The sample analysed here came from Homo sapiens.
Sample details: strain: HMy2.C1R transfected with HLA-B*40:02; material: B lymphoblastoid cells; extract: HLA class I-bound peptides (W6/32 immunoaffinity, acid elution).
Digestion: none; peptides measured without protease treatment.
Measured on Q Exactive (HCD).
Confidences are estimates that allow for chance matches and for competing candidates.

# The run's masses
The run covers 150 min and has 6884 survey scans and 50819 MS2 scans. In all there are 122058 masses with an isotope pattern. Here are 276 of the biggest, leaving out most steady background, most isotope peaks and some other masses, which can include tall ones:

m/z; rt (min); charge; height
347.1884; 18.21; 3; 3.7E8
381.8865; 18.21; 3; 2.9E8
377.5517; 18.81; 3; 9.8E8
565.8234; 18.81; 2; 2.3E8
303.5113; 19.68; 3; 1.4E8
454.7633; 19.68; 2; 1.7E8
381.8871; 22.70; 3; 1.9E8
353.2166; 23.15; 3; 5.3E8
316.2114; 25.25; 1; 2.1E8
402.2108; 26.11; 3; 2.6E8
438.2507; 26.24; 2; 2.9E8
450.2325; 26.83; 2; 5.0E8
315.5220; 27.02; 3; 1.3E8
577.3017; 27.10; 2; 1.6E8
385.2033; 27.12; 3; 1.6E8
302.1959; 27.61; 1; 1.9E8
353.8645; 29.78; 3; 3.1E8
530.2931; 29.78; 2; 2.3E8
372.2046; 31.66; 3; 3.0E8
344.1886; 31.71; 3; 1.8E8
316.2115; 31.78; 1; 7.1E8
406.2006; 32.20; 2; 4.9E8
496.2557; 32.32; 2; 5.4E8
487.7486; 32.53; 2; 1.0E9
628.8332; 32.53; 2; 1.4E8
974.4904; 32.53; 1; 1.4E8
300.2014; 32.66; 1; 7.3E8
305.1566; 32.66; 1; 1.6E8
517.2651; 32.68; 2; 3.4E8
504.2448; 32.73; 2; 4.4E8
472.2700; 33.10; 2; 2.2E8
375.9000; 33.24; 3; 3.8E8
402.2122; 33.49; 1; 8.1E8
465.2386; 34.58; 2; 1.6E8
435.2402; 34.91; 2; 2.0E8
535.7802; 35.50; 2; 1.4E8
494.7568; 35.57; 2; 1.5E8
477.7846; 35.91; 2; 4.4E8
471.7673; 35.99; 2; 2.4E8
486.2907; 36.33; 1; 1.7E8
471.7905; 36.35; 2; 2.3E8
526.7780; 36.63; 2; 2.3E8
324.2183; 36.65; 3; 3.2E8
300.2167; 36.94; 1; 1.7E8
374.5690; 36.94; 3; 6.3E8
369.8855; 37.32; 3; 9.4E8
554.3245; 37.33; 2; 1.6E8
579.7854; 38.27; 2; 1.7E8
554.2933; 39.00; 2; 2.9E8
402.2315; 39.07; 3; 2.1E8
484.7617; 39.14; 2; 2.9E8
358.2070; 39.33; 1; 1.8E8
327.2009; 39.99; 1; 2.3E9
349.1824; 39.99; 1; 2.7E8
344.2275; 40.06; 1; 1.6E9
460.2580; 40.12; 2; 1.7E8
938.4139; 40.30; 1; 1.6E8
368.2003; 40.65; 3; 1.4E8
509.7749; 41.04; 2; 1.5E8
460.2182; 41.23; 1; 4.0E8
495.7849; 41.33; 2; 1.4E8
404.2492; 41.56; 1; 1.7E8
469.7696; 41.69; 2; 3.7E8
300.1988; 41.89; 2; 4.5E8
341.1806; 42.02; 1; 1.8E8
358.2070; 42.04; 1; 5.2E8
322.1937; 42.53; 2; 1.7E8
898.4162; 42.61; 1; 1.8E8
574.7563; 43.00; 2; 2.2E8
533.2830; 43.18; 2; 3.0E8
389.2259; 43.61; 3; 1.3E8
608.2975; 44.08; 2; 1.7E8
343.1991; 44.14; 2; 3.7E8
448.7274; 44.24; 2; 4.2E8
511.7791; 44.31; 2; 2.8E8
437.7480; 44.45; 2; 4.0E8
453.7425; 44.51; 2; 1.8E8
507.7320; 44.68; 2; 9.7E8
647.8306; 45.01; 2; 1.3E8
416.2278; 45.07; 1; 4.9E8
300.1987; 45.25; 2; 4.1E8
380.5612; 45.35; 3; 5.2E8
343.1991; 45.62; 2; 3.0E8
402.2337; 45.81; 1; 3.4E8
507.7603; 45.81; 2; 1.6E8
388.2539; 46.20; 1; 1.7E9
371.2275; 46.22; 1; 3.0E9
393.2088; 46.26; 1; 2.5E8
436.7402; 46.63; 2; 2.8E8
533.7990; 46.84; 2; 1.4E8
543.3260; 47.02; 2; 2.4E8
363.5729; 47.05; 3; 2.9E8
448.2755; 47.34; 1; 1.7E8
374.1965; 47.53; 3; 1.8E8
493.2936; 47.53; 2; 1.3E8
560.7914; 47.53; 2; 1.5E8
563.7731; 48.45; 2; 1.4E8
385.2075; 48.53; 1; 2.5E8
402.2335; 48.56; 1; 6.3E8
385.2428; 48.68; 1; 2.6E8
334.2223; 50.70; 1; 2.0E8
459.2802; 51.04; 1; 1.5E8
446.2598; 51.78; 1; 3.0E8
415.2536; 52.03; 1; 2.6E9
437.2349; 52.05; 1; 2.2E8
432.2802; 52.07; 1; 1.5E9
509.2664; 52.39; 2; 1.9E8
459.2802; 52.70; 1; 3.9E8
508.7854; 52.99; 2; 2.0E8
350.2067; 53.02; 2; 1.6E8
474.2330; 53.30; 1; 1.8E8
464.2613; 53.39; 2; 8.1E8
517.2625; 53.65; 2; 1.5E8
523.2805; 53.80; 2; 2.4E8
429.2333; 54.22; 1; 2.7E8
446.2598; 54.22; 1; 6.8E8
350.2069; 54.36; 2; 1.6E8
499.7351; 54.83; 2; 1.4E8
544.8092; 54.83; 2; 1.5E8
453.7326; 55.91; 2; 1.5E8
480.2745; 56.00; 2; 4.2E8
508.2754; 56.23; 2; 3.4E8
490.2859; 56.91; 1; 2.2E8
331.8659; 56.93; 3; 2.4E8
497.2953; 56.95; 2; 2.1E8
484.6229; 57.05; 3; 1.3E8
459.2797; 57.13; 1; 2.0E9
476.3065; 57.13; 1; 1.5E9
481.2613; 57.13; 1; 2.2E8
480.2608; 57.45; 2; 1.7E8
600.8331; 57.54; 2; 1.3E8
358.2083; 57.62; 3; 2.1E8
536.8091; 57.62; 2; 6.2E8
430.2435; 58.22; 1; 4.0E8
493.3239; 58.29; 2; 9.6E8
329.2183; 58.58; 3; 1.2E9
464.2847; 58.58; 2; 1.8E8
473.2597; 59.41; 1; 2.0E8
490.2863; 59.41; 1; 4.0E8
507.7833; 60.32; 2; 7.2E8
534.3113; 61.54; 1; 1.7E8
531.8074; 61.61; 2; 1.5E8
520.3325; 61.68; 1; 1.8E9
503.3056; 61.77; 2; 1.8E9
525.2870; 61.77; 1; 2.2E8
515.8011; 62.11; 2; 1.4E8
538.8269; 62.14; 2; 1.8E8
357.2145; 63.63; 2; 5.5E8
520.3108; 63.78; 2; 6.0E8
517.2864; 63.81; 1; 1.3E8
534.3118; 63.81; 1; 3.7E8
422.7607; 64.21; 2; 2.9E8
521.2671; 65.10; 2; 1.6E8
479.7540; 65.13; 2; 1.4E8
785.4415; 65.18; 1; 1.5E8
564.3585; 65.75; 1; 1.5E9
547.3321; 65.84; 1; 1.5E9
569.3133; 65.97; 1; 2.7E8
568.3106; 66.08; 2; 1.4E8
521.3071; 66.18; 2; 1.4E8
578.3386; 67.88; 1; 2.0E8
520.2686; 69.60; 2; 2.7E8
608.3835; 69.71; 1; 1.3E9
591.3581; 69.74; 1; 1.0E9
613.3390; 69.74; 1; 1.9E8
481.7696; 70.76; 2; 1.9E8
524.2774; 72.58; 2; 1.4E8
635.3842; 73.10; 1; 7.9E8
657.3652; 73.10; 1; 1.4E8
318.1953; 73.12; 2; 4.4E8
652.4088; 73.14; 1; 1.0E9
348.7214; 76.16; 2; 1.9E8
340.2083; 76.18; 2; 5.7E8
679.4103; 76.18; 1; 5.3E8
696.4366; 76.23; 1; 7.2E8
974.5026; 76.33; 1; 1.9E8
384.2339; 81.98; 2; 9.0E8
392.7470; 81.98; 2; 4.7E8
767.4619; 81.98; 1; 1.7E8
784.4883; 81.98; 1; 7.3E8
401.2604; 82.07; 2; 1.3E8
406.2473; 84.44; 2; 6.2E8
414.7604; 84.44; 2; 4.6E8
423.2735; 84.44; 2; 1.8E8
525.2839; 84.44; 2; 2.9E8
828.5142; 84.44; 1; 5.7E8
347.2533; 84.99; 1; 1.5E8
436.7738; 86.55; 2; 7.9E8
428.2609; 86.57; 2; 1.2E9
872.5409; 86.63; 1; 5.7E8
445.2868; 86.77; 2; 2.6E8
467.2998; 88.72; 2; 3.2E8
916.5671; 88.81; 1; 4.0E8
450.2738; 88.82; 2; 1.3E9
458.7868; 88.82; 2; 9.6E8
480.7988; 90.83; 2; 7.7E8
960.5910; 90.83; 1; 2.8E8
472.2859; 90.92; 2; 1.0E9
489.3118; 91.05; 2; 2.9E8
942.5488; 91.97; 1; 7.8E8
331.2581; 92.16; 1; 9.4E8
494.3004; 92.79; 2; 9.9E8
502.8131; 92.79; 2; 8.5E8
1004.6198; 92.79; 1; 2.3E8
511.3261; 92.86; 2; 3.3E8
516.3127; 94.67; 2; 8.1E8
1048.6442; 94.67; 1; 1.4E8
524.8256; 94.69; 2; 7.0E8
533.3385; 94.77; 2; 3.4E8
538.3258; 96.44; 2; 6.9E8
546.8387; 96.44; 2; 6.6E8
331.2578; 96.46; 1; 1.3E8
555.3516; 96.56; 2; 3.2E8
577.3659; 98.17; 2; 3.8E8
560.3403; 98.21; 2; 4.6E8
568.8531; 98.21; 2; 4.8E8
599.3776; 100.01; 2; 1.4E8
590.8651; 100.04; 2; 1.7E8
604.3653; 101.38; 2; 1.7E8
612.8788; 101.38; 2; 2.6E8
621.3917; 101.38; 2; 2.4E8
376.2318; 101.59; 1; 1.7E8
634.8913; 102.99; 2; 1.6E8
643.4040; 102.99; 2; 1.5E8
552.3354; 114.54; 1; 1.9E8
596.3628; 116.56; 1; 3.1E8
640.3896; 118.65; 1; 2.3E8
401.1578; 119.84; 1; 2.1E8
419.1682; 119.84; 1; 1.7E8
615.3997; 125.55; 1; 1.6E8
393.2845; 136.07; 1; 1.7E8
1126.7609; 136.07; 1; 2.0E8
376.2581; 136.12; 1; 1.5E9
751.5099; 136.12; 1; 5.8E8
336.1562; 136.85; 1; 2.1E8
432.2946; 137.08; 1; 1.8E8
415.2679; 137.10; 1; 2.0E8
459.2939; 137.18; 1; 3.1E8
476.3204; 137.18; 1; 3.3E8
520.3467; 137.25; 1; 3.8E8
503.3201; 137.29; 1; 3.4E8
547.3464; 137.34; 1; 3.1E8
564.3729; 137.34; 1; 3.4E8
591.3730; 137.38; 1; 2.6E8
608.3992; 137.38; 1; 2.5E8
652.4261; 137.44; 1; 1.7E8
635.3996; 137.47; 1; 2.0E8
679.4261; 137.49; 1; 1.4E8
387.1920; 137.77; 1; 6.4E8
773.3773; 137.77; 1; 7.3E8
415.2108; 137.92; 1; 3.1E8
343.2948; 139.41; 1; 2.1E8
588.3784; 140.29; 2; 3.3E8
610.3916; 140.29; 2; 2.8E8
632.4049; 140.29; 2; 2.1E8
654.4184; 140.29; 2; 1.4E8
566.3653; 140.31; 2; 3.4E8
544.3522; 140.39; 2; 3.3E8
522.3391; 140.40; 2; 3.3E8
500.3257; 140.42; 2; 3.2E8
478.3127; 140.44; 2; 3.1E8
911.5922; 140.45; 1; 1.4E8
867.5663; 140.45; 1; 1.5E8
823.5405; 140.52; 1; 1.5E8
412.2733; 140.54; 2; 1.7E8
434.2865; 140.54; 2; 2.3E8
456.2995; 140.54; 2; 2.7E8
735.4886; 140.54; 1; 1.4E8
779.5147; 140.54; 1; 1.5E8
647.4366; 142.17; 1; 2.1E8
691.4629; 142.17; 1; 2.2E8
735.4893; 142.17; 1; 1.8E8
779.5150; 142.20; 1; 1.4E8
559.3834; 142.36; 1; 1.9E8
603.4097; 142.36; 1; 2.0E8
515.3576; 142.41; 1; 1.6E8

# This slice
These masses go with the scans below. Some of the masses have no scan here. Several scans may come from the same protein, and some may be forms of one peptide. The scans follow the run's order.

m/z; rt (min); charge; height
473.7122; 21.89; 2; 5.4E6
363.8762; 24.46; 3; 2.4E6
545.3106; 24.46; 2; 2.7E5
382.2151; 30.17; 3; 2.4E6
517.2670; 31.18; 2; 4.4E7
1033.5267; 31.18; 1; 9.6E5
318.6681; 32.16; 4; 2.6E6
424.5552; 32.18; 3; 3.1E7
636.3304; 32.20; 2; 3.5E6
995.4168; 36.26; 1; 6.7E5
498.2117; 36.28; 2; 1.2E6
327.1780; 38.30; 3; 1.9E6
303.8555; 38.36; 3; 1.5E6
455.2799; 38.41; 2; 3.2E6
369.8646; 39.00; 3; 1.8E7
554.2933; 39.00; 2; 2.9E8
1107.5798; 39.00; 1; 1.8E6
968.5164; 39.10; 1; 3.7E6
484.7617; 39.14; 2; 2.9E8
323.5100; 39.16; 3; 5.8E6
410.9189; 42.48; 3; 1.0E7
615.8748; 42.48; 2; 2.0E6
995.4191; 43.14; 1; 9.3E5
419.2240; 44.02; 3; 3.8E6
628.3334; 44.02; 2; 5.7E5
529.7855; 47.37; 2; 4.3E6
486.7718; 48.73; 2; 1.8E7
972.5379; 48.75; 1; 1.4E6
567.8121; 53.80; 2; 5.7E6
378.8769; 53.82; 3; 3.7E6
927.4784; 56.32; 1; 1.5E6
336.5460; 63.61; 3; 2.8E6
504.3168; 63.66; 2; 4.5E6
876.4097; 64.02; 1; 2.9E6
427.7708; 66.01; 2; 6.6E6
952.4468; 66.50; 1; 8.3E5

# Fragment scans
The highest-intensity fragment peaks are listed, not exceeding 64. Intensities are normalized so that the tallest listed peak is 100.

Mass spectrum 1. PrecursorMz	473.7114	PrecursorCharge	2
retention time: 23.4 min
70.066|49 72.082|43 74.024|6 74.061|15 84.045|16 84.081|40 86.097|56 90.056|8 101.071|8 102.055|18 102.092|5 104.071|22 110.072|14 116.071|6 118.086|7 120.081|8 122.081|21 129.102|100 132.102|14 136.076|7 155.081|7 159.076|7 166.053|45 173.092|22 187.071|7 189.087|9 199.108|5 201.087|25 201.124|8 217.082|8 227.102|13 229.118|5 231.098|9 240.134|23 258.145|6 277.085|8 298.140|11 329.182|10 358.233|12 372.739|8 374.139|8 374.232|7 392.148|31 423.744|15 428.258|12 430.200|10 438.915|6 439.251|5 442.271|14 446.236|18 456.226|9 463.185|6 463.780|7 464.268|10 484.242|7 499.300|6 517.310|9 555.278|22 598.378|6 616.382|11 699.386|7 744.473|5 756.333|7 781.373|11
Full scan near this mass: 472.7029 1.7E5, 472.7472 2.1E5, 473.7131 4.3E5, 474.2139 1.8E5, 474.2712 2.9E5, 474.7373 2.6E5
Best candidate: KEPEAPEM(+15.99), 0.99
Labelled peaks:
70.066: immonium P
84.045: immonium E-H2O
84.081: immonium K-NH3
102.055: immonium E
166.053: y1
231.098: y2-CH4SO
240.134: b2-H2O
258.145: b2
277.085: y2-H2O
298.140: internal-PEA
374.139: y3-H2O
392.148: y3
463.185: y4
484.242: b4
555.278: b5
781.373: b7

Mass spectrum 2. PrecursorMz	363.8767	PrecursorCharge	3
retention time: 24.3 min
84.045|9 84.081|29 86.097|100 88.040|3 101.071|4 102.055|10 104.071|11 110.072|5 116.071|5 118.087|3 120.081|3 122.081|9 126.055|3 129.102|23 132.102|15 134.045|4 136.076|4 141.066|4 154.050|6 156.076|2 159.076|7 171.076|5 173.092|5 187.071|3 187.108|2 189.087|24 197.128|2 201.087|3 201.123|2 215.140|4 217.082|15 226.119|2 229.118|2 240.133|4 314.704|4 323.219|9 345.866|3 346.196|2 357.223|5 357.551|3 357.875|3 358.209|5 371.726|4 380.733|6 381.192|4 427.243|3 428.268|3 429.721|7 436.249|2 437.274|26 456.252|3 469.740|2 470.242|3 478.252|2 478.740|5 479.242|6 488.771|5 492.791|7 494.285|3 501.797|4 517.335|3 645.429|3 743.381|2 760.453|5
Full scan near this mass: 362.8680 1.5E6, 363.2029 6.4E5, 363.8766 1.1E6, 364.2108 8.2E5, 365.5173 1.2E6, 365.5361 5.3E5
Best candidate: SELDKKEKI, 0.99
Labelled peaks:
84.045: immonium E-H2O
84.081: immonium K-NH3
86.097: immonium L/I
88.040: immonium D
102.055: immonium E
132.102: y1
189.087: a2
201.123: internal-LD-CO
217.082: b2
229.118: internal-LD
314.704: y5-NH3^2
323.219: y5^2
357.875: parent-H2O^3
371.726: y6-H2O^2
380.733: y6^2
428.268: y7-H2O^2
437.274: y7^2
492.791: y8-H2O^2
501.797: y8^2
517.335: y4
645.429: y5
760.453: y6

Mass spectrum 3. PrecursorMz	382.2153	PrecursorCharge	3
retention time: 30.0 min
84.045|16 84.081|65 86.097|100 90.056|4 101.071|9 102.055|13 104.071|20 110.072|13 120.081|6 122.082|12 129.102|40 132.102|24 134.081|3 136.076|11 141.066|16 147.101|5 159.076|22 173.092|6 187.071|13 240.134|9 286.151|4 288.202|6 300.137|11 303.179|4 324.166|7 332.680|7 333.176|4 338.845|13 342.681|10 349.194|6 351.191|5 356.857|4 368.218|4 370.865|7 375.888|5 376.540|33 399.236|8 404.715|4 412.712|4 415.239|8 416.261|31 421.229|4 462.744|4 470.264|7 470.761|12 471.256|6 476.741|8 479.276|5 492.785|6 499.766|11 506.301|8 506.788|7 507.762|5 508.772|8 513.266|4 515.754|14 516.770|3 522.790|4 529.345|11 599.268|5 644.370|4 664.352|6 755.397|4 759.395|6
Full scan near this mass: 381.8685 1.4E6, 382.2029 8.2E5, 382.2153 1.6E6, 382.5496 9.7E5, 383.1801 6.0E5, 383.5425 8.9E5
Best candidate: KEKDDLQRL, 0.99
Labelled peaks:
84.045: immonium E-H2O
84.081: immonium K-NH3
86.097: immonium L/I
101.071: immonium Q
102.055: immonium E
132.102: y1
240.134: b2-H2O
288.202: y2
300.137: b5-NH3^2
376.540: parent-NH3^3
399.236: y3-NH3
416.261: y3
499.766: y8-H2O^2
508.772: y8^2
529.345: y4
599.268: b5-NH3
644.370: y5
759.395: y6

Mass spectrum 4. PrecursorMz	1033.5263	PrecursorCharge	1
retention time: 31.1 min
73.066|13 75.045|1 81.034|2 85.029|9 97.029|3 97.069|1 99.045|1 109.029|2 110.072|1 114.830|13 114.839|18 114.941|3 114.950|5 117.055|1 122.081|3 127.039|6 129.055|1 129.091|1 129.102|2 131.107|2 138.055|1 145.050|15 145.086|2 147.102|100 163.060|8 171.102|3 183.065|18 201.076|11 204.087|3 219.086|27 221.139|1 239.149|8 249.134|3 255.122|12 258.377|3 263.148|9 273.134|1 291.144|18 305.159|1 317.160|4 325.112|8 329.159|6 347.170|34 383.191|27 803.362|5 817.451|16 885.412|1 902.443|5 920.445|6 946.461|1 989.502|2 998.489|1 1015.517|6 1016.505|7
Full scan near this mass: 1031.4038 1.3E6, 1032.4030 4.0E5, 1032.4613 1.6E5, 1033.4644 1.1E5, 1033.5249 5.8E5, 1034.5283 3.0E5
Best candidate: SESTNQRVL, 0.90
Labelled peaks:
803.362: b7
817.451: y7
885.412: b8-NH3
902.443: b8
1015.517: parent-H2O
1016.505: parent-NH3

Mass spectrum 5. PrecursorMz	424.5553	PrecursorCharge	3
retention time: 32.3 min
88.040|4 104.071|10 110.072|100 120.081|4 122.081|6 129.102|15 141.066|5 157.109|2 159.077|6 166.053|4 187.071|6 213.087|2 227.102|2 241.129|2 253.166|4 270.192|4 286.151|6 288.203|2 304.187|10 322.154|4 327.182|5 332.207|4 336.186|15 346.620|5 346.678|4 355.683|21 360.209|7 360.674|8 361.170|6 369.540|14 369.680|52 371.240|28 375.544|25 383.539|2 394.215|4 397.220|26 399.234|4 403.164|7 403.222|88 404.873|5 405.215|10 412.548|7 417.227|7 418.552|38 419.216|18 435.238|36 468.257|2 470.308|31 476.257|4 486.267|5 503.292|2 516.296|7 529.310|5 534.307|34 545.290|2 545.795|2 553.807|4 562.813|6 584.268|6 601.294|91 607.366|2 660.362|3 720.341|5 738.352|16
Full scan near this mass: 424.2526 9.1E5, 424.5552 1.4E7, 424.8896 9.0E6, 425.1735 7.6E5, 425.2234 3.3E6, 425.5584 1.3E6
Best candidate: REISDHVLRM(+15.99), 0.99
Labelled peaks:
88.040: immonium D
110.072: immonium H
166.053: y1
270.192: internal-LR
286.151: b2
304.187: y5-CH4SO^2
322.154: y2
336.186: y5^2
360.674: b6-H2O^2
361.170: b6-NH3^2
369.680: b6^2
371.240: a3
399.234: b3
403.222: parent-CH4SO^3
417.227: y3-H2O
418.552: parent-H2O^3
419.216: b7^2
435.238: y3
468.257: b4-H2O
470.308: y4-CH4SO
486.267: b4
516.296: y4-H2O
534.307: y4
545.290: b9-NH3^2
545.795: b9-NH3^2 iso1
553.807: b9^2
584.268: b5-NH3
601.294: b5
607.366: y5-CH4SO
720.341: b6-H2O
738.352: b6

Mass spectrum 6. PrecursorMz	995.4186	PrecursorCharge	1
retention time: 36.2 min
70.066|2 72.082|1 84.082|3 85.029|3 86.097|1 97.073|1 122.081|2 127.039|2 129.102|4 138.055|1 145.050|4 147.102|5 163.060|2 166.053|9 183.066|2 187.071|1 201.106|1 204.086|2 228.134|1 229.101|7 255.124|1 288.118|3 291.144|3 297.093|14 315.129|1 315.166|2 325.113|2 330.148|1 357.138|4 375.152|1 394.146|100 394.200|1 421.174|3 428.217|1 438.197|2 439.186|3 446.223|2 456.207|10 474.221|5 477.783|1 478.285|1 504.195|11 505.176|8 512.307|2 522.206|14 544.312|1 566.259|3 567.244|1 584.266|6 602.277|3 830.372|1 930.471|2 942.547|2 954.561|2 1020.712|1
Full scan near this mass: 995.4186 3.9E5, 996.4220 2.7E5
Best candidate: GETSVQPMM(+15.99), 0.99
Labelled peaks:
70.066: immonium P
72.082: immonium V
166.053: y1
187.071: b2
201.106: internal-PM-CO
228.134: internal-VQ
229.101: internal-PM
288.118: b3
297.093: y2
315.166: internal-SVQ
330.148: y3-CH4SO
357.138: b4-H2O
375.152: b4
394.146: y3
446.223: a5
456.207: b5-H2O
474.221: b5
504.195: y4-H2O
505.176: y4-NH3
522.206: y4
584.266: b6-H2O
602.277: b6
830.372: b8

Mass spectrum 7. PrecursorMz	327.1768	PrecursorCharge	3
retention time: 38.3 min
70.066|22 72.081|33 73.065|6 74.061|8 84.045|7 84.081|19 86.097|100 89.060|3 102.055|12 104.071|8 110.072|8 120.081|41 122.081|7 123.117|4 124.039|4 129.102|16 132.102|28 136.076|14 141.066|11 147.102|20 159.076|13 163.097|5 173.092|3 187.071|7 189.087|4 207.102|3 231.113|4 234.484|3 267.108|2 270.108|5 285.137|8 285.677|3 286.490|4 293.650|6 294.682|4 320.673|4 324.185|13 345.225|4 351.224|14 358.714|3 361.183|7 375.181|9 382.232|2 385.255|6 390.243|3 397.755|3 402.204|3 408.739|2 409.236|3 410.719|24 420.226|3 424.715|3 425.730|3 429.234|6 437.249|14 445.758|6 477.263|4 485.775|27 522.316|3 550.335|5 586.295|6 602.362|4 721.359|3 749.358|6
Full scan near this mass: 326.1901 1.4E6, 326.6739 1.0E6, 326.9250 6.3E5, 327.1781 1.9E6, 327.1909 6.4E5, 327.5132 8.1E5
Best candidate: KERGDYVL, 0.80
Labelled peaks:
72.081: immonium V
84.045: immonium E-H2O
84.081: immonium K-NH3
86.097: immonium L/I
102.055: immonium E
132.102: y1
136.076: immonium Y
285.137: b5-NH3^2
293.650: b5^2
375.181: b6^2
424.715: b7^2
586.295: b5
721.359: a6
749.358: b6

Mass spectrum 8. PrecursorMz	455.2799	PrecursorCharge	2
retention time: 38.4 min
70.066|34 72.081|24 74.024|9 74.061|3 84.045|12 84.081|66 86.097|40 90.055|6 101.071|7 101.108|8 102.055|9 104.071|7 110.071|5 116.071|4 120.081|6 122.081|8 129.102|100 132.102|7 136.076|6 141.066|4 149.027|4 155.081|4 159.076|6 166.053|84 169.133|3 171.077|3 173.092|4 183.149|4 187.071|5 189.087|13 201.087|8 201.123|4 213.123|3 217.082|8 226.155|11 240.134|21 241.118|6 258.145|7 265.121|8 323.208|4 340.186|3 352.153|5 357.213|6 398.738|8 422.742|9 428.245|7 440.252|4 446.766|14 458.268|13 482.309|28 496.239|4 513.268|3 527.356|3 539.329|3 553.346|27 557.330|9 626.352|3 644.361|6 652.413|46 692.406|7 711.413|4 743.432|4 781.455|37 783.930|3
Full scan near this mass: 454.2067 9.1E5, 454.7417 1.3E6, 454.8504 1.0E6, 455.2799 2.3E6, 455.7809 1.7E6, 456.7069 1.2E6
Best candidate: KEVAPPRL, 0.99
Labelled peaks:
70.066: immonium P
72.081: immonium V
84.045: immonium E-H2O
84.081: immonium K-NH3
86.097: immonium L/I
101.108: a1
102.055: immonium E
132.102: y1
240.134: b2-H2O
241.118: b2-NH3
258.145: b2
340.186: b3-NH3
357.213: b3
428.245: b4
446.766: parent-NH3^2
482.309: y4
553.346: y5
652.413: y6
781.455: y7

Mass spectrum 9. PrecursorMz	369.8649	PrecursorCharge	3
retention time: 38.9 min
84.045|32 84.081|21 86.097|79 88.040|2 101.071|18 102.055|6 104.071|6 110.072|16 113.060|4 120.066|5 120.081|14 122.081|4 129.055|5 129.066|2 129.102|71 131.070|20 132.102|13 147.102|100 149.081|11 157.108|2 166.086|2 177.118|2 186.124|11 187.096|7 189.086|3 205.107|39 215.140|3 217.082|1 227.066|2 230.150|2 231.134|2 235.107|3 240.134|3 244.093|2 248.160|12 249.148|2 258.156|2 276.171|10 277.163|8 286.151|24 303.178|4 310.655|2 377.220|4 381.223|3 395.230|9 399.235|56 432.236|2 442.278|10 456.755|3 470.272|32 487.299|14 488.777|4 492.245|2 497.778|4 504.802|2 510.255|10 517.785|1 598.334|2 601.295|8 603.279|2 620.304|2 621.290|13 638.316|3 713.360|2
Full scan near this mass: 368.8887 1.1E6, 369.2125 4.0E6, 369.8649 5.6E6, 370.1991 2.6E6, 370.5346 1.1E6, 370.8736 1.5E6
Best candidate: REIAQDFKT, 0.99
Labelled peaks:
84.045: immonium E-H2O
84.081: immonium K-NH3
86.097: immonium L/I
88.040: immonium D
101.071: immonium Q
102.055: y1-H2O
120.066: y1
120.081: immonium F
230.150: y2-H2O
231.134: y2-NH3
248.160: y2
258.156: a2
286.151: b2
310.655: y5-H2O^2
377.220: y3-H2O
381.223: b3-H2O
395.230: y3
399.235: b3
442.278: a4
470.272: b4
492.245: y4-H2O
510.255: y4
598.334: b5
620.304: y5-H2O
621.290: y5-NH3
638.316: y5
713.360: b6

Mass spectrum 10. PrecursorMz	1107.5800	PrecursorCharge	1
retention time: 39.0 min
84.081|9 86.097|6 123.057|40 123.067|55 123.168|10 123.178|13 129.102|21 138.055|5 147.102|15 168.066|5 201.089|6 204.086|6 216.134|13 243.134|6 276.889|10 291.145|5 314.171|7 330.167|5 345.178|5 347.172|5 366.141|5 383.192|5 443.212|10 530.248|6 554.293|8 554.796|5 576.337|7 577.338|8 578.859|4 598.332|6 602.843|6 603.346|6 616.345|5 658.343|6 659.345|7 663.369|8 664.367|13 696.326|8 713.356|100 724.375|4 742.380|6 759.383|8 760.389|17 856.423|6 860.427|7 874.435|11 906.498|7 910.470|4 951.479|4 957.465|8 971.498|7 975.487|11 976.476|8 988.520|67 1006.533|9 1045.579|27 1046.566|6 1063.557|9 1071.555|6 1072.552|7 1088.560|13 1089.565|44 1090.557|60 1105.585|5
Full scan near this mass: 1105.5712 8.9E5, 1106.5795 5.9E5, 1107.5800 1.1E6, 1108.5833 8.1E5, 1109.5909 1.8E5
Best candidate: REIAQDFKT, 0.98
Labelled peaks:
84.081: immonium K-NH3
86.097: immonium L/I
314.171: internal-EIA
598.332: b5
696.326: b6-NH3
713.356: b6
860.427: b7
951.479: y8
971.498: b8-NH3
988.520: b8
1089.565: parent-H2O
1090.557: parent-NH3

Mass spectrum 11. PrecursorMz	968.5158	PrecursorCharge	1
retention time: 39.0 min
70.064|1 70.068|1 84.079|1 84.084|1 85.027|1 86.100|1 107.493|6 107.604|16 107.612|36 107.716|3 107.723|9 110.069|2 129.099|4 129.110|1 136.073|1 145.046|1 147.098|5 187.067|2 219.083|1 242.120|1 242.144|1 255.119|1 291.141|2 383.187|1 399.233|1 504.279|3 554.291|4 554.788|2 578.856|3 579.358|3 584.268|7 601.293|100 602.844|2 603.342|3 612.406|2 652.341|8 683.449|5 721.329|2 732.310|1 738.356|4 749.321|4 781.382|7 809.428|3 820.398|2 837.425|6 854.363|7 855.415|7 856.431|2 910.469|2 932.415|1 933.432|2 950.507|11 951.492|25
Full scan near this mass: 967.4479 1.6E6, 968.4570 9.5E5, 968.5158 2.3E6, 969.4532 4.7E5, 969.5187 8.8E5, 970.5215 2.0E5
Compared with scan 5, the neutral mass is about 303.14 Da lighter. Recurring here: scan 5's b3, b5 and b6.
Best candidate: REISDHVL, 0.95
Labelled peaks:
110.069: immonium H
399.233: b3
584.268: b5-NH3
601.293: b5
721.329: b6-NH3
738.356: b6
809.428: a7
820.398: b7-NH3
837.425: b7
950.507: parent-H2O
951.492: parent-NH3

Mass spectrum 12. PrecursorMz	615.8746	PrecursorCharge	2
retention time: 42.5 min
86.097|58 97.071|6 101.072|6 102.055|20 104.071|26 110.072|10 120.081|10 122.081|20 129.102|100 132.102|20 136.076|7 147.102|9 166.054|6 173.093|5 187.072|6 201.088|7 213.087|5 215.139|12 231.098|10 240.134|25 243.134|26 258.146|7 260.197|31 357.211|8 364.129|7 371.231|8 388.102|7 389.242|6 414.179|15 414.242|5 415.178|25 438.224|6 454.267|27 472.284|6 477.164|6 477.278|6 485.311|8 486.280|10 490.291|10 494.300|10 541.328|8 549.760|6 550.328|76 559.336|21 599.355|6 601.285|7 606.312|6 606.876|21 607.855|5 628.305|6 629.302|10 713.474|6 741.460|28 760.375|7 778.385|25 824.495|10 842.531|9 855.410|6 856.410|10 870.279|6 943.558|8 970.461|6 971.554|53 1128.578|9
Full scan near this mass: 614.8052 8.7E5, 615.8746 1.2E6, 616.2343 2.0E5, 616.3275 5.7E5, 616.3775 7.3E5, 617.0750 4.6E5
Best candidate: REKTLITEKL, 0.99
Labelled peaks:
86.097: immonium L/I
102.055: immonium E
132.102: y1
260.197: y2
371.231: b6^2
389.242: y3
414.242: b3
472.284: y4-H2O
477.278: b8-H2O^2
486.280: b8^2
490.291: y4
541.328: b9-H2O^2
550.328: b9^2
606.876: parent-H2O^2
741.460: b6
824.495: b7-H2O
943.558: a8
971.554: b8

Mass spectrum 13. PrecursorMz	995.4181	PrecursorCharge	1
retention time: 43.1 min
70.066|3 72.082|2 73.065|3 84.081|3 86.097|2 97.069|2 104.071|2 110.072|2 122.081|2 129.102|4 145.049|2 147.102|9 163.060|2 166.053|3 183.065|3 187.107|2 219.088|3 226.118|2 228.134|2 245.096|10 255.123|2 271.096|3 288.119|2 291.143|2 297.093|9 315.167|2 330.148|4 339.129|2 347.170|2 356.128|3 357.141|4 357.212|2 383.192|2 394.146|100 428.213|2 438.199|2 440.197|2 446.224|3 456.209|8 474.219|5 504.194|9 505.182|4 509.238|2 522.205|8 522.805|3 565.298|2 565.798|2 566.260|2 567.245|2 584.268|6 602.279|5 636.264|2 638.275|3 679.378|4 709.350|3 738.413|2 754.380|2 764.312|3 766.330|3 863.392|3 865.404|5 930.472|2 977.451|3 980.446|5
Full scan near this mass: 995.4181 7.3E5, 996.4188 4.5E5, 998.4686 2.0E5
The same precursor as scan 6, but 7 min later. Shared peaks include scan 6's b3, b5, b6, y1, y2, y3 and y4.
Best candidate: GETSVQPMM(+15.99), 0.90 / GETSVQPM(+15.99)M, 0.05
Positional isomers that this scan does not fully resolve.
Labelled peaks for the first candidate:
70.066: immonium P
72.082: immonium V
166.053: y1
187.107: internal-SV
226.118: internal-QP
228.134: internal-VQ
288.119: b3
297.093: y2
315.167: internal-SVQ
330.148: y3-CH4SO
357.141: b4-H2O
394.146: y3
446.224: a5
456.209: b5-H2O
474.219: b5
504.194: y4-H2O
505.182: y4-NH3
522.205: y4
584.268: b6-H2O
602.279: b6

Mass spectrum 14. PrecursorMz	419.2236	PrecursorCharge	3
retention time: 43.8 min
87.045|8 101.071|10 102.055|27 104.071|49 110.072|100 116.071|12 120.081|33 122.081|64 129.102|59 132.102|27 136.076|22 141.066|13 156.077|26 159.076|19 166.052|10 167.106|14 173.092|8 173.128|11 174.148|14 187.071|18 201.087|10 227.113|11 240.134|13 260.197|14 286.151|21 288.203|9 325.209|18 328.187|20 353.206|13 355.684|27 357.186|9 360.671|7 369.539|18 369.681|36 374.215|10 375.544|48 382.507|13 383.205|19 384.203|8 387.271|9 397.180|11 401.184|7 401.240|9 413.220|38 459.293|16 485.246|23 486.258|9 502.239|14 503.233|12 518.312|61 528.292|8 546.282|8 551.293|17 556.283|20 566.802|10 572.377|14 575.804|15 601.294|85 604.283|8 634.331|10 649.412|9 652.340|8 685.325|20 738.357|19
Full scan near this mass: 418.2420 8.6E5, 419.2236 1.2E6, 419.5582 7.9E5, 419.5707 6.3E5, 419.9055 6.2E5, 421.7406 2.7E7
Compared with scan 5, this peptide measures about 16.00 Da lighter. Shared peaks include that scan's b2, b5, b6 and b6^2. Shifted by that mass, divided by the ion's charge: scan 5's y4 to 518.312, y5^2 to 328.187.
Best candidate: REISDHVLRM, 0.90
Labelled peaks:
102.055: immonium E
110.072: immonium H
286.151: b2
328.187: y5^2
360.671: b6-H2O^2
369.681: b6^2
413.220: parent-H2O^3
518.312: y4
601.294: b5
738.357: b6
Probably co-isolated: REAQAELAQKL, 3+, precursor 419.57. Ions: y1 132.102, y2 260.197, b3 357.186, y4 459.293, b4 485.246, b5 556.283, y5 572.377, b6 685.325

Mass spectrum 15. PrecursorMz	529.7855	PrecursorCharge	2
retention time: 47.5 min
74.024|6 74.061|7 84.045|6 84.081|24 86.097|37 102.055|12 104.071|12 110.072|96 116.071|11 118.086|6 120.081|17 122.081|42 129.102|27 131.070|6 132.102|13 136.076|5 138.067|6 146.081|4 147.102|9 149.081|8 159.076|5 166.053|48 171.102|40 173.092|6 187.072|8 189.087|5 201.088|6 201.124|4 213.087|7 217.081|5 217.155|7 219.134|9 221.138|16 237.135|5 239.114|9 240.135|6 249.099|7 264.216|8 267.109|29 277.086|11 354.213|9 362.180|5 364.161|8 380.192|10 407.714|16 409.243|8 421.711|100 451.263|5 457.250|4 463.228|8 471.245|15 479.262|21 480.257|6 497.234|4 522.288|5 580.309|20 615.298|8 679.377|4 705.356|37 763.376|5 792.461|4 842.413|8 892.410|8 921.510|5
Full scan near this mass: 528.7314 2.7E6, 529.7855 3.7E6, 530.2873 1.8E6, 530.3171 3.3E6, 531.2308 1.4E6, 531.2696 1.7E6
Best candidate: HELVPEHVV, 0.99
Labelled peaks:
84.045: immonium E-H2O
86.097: immonium L/I
102.055: immonium E
110.072: immonium H
118.086: y1
217.155: y2
237.135: internal-HV
239.114: a2
240.135: b4^2
249.099: b2-H2O
267.109: b2
354.213: y3
362.180: b3-H2O
364.161: internal-PEH
380.192: b3
421.711: b7^2
451.263: a4
463.228: internal-VPEH
471.245: b8^2
479.262: b4
580.309: y5
679.377: y6
705.356: b6
792.461: y7
842.413: b7
921.510: y8

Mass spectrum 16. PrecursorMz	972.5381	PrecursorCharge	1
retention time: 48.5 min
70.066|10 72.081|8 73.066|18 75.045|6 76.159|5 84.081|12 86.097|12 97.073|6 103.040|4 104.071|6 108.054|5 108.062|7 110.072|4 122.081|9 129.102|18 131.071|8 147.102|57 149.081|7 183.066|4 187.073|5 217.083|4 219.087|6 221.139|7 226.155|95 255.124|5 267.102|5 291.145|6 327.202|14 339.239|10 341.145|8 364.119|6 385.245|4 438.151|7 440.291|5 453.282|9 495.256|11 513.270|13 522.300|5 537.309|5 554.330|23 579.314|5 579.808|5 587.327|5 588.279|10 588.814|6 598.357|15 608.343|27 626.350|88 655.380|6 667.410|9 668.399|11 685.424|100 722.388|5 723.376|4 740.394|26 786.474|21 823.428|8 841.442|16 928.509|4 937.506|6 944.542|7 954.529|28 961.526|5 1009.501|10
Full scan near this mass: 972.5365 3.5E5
Best candidate: GETPKINTL, 0.99
Labelled peaks:
70.066: immonium P
84.081: immonium K-NH3
86.097: immonium L/I
187.073: b2
226.155: internal-PK
327.202: internal-TPK
339.239: internal-PKI
440.291: internal-TPKI
453.282: internal-PKIN
495.256: b5-H2O
513.270: b5
554.330: internal-PKINT
598.357: a6
608.343: b6-H2O
626.350: b6
667.410: y6-H2O
668.399: y6-NH3
685.424: y6
722.388: b7-H2O
740.394: b7
786.474: y7
823.428: b8-H2O
841.442: b8
954.529: parent-H2O

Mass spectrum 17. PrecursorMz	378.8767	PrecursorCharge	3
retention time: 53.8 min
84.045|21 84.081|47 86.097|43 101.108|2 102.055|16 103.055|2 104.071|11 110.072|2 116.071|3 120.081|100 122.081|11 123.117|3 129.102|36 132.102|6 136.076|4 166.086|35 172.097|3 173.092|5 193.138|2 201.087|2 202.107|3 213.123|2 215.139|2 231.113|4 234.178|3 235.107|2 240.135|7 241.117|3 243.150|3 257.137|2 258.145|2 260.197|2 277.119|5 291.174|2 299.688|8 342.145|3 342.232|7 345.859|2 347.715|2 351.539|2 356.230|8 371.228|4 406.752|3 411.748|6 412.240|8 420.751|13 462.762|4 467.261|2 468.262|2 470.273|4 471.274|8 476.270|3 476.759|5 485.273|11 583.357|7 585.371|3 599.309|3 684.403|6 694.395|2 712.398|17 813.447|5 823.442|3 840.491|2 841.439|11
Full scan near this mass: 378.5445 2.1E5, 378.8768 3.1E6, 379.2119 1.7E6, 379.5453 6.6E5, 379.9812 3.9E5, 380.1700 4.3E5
Best candidate: KELARIEEF, 0.99
Labelled peaks:
84.045: immonium E-H2O
84.081: immonium K-NH3
86.097: immonium L/I
101.108: a1
102.055: immonium E
120.081: immonium F
166.086: y1
213.123: b4-NH3^2
240.135: b2-H2O
241.117: b2-NH3
258.145: b2
277.119: y2-H2O
291.174: b5-NH3^2
299.688: b5^2
347.715: b6-NH3^2
356.230: b6^2
371.228: b3
411.748: b7-H2O^2
412.240: b7-NH3^2
420.751: b7^2
470.273: internal-ELAR
476.270: b8-H2O^2
476.759: b8-NH3^2
485.273: b8^2
840.491: b7

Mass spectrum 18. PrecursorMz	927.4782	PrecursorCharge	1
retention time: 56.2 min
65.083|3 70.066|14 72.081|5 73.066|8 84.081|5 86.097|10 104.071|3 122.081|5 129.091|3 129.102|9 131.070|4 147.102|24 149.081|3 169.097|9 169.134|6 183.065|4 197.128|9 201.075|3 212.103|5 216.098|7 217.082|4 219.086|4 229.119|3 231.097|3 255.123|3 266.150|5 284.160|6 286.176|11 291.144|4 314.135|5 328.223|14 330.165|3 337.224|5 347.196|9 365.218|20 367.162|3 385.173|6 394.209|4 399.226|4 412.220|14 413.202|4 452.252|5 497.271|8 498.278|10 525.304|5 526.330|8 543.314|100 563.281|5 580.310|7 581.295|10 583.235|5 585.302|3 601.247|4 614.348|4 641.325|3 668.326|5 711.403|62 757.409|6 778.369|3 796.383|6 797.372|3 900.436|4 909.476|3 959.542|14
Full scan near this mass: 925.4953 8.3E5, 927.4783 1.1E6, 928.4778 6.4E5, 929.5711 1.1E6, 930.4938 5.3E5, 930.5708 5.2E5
Best candidate: SEPAPVSQL, 0.99
Labelled peaks:
70.066: immonium P
72.081: immonium V
86.097: immonium L/I
169.097: internal-PA
169.134: internal-PV-CO
197.128: internal-PV
216.098: internal-SQ
217.082: b2
266.150: internal-PAP
284.160: internal-PVS
314.135: b3
347.196: y3
365.218: internal-PAPV
367.162: b4-H2O
385.173: b4
412.220: internal-PVSQ
452.252: internal-PAPVS
525.304: y5-H2O
543.314: y5
563.281: b6-H2O
580.310: internal-PAPVSQ
581.295: b6
614.348: y6
668.326: b7
711.403: y7
778.369: b8-H2O
796.383: b8
909.476: parent-H2O

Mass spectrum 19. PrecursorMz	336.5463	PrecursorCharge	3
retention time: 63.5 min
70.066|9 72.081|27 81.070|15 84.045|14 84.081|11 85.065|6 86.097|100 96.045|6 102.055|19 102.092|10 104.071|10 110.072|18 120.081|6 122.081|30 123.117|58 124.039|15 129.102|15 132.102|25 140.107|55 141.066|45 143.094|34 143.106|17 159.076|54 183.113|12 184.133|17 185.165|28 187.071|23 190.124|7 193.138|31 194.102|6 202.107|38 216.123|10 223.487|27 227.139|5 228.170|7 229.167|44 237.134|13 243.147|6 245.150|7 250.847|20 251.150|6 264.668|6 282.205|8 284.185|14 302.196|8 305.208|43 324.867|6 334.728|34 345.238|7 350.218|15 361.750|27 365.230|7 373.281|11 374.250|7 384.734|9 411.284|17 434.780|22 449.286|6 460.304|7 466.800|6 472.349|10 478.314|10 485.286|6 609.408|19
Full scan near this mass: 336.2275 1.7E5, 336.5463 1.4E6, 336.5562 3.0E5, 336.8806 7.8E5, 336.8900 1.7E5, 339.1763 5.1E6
Best candidate: GEVIHVKIL, 0.99
Labelled peaks:
72.081: immonium V
84.045: immonium E-H2O
84.081: immonium K-NH3
86.097: immonium L/I
102.055: immonium E
110.072: immonium H
132.102: y1
159.076: a2
187.071: b2
305.208: y5^2
350.218: internal-VIH
361.750: y6^2
365.230: internal-HVK
373.281: y3
411.284: y7^2
449.286: internal-VIHV
466.800: y8-H2O^2
472.349: y4
478.314: internal-IHVK
609.408: y5

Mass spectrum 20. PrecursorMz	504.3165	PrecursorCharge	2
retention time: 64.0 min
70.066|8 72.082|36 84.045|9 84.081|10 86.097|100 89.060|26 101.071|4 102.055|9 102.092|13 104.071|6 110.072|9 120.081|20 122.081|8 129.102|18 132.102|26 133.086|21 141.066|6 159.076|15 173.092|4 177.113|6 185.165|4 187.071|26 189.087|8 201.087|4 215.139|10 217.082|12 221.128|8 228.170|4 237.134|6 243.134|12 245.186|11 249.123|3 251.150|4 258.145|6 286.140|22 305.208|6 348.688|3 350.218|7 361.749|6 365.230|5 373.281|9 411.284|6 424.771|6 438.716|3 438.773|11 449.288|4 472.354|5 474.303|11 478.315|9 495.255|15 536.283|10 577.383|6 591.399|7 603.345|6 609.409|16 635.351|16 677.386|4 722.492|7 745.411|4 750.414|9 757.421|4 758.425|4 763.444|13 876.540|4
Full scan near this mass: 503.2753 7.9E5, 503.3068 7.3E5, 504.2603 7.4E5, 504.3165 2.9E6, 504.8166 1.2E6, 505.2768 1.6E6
The same neutral mass as scan 19, at another charge and at about the same time. Recurring here: scan 19's b2, y1, y3, y4, y5, y5^2, y6^2 and y7^2.
Best candidate: GEVIHVKIL, 0.99
Labelled peaks:
72.082: immonium V
84.045: immonium E-H2O
84.081: immonium K-NH3
86.097: immonium L/I
102.055: immonium E
110.072: immonium H
132.102: y1
159.076: a2
187.071: b2
228.170: internal-VK
237.134: internal-HV
245.186: y2
251.150: internal-IH
258.145: a3
286.140: b3
305.208: y5^2
350.218: internal-VIH
361.749: y6^2
365.230: internal-HVK
373.281: y3
411.284: y7^2
438.773: b8^2
449.288: internal-VIHV
472.354: y4
478.315: internal-IHVK
536.283: b5
609.409: y5
635.351: b6
722.492: y6
763.444: b7

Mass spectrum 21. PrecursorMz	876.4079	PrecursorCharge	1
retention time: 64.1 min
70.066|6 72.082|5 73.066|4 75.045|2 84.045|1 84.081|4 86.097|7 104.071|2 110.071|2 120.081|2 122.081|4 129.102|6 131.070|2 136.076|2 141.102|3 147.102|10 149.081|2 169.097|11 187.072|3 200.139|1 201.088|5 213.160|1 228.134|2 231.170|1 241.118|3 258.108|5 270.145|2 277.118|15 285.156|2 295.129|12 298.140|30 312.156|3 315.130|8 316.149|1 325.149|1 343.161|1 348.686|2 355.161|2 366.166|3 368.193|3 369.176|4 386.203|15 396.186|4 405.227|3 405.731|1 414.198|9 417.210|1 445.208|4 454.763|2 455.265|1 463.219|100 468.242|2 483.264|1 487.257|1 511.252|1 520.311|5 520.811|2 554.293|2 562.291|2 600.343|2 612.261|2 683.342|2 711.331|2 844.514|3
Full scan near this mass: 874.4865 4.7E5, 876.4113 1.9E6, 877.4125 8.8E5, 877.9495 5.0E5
Best candidate: GEAGVPAEF, 0.99
Labelled peaks:
70.066: immonium P
72.082: immonium V
84.045: immonium E-H2O
120.081: immonium F
141.102: internal-PA-CO
169.097: internal-PA
187.072: b2
201.088: internal-EA
228.134: internal-AGV
258.108: b3
277.118: y2-H2O
295.129: y2
298.140: internal-PAE
315.130: b4
366.166: y3
386.203: a5
396.186: b5-H2O
414.198: b5
445.208: y4-H2O
463.219: y4
511.252: b6
562.291: y5
711.331: b8

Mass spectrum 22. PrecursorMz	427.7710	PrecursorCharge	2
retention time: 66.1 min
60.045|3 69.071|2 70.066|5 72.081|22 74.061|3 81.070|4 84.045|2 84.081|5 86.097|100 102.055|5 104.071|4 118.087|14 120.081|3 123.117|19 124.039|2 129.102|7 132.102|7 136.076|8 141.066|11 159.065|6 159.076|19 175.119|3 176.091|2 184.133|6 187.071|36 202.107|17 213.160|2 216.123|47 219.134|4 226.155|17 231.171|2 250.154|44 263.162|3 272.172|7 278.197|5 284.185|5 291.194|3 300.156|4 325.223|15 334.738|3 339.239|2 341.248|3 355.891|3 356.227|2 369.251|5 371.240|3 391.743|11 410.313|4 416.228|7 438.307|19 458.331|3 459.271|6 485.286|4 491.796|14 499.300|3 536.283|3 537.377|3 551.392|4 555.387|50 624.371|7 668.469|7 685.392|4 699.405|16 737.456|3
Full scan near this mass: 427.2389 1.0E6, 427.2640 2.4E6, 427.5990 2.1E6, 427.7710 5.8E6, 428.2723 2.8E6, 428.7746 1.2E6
Best candidate: GEIPKVLV, 0.98
Labelled peaks:
70.066: immonium P
72.081: immonium V
84.045: immonium E-H2O
84.081: immonium K-NH3
86.097: immonium L/I
102.055: immonium E
118.087: y1
159.076: a2
187.071: b2
213.160: y2-H2O
226.155: internal-PK
231.171: y2
278.197: y5^2
300.156: b3
325.223: internal-PKV
334.738: y6^2
339.239: internal-IPK
438.307: internal-IPKV
458.331: y4
555.387: y5
624.371: b6
668.469: y6
737.456: b7

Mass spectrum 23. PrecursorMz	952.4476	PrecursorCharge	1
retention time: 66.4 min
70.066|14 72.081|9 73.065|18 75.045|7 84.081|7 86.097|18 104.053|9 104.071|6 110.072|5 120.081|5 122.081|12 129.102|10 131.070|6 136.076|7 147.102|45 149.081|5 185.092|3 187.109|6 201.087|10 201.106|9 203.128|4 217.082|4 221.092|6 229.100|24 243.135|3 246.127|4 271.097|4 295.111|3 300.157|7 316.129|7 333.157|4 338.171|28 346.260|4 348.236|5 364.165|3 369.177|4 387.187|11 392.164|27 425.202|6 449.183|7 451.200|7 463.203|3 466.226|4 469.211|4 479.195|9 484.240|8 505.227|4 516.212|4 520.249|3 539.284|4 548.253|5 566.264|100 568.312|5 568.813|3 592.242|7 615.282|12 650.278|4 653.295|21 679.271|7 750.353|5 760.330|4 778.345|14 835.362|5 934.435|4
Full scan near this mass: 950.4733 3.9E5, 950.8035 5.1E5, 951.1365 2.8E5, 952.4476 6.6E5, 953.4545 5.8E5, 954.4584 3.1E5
Best candidate: AEVSPMYGV, 0.99
Labelled peaks:
70.066: immonium P
72.081: immonium V
104.053: immonium M
136.076: immonium Y
185.092: internal-SP
187.109: internal-VS
201.087: b2
201.106: internal-PM-CO
221.092: internal-YG
229.100: internal-PM
295.111: internal-MY
300.157: b3
338.171: y3
369.177: b4-H2O
387.187: b4
392.164: internal-PMY
449.183: internal-PMYG
451.200: y4-H2O
466.226: b5-H2O
469.211: y4
479.195: internal-SPMY
484.240: b5
566.264: y5
615.282: b6
653.295: y6
750.353: a7
760.330: b7-H2O
778.345: b7
835.362: b8
934.435: parent-H2O

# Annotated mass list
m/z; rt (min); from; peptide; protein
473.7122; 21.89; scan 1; KEPEAPEM(+15.99); SEPTIN9
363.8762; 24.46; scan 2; SELDKKEKI; PMM1
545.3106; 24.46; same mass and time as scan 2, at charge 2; SELDKKEKI; PMM1
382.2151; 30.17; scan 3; KEKDDLQRL; CENPE
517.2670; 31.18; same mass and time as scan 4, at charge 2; SESTNQRVL; TMED9 (or a close relative)
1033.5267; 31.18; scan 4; SESTNQRVL; TMED9 (or a close relative)
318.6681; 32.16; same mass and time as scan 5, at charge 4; REISDHVLRM(+15.99); MCM3
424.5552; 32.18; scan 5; REISDHVLRM(+15.99); MCM3
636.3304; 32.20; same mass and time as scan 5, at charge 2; REISDHVLRM(+15.99); MCM3
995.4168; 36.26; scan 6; GETSVQPMM(+15.99); DGCR8
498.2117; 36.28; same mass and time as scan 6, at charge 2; GETSVQPMM(+15.99); DGCR8
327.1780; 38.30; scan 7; KERGDYVL (uncertain); FLNB, if the peptide is right
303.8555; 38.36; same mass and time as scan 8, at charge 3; KEVAPPRL; JAK3
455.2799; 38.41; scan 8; KEVAPPRL; JAK3
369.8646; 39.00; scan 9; REIAQDFKT; H3-3A (or a close relative)
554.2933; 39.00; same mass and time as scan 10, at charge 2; REIAQDFKT; H3-3A (or a close relative)
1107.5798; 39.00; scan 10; REIAQDFKT; H3-3A (or a close relative)
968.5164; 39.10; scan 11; REISDHVL; MCM3
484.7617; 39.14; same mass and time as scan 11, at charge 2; REISDHVL; MCM3
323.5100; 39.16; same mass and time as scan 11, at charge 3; REISDHVL; MCM3
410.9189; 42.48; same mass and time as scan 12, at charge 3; REKTLITEKL; CENPE
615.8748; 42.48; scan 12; REKTLITEKL; CENPE
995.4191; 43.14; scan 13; GETSVQPMM(+15.99) (site uncertain); DGCR8
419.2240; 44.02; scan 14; REISDHVLRM; MCM3
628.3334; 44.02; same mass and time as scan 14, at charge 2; REISDHVLRM; MCM3
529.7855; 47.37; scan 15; HELVPEHVV; POLR2E
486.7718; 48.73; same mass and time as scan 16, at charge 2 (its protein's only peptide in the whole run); GETPKINTL; AIM2 (rests on one peptide)
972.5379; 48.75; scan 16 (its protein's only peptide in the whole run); GETPKINTL; AIM2 (rests on one peptide)
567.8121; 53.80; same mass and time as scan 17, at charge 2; KELARIEEF; CPAP
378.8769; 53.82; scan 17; KELARIEEF; CPAP
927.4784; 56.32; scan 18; SEPAPVSQL; SEPTIN9
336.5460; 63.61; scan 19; GEVIHVKIL; PPA2
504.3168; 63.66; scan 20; GEVIHVKIL; PPA2
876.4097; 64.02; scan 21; GEAGVPAEF; FLNB
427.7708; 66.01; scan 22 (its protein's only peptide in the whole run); GEIPKVLV; AP2A2 (rests on one peptide)
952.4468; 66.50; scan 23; AEVSPMYGV; GHITM

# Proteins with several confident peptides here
- Scans 1 and 18: 2 peptides of Septin-9 (SEPTIN9, Q9UHD8). These scans cover residues 211-219 and 579-586 of its 586 residues.
- Scans 3 and 12: 2 peptides of Centromere-associated protein E (CENPE, Q02224). These scans cover residues 908-917 and 1442-1450 of its 2701 residues.
- Scans 5, 11 and 14: 2 peptides of DNA replication licensing factor MCM3 (MCM3, P25205). These scans cover residues 495-504 of its 808 residues.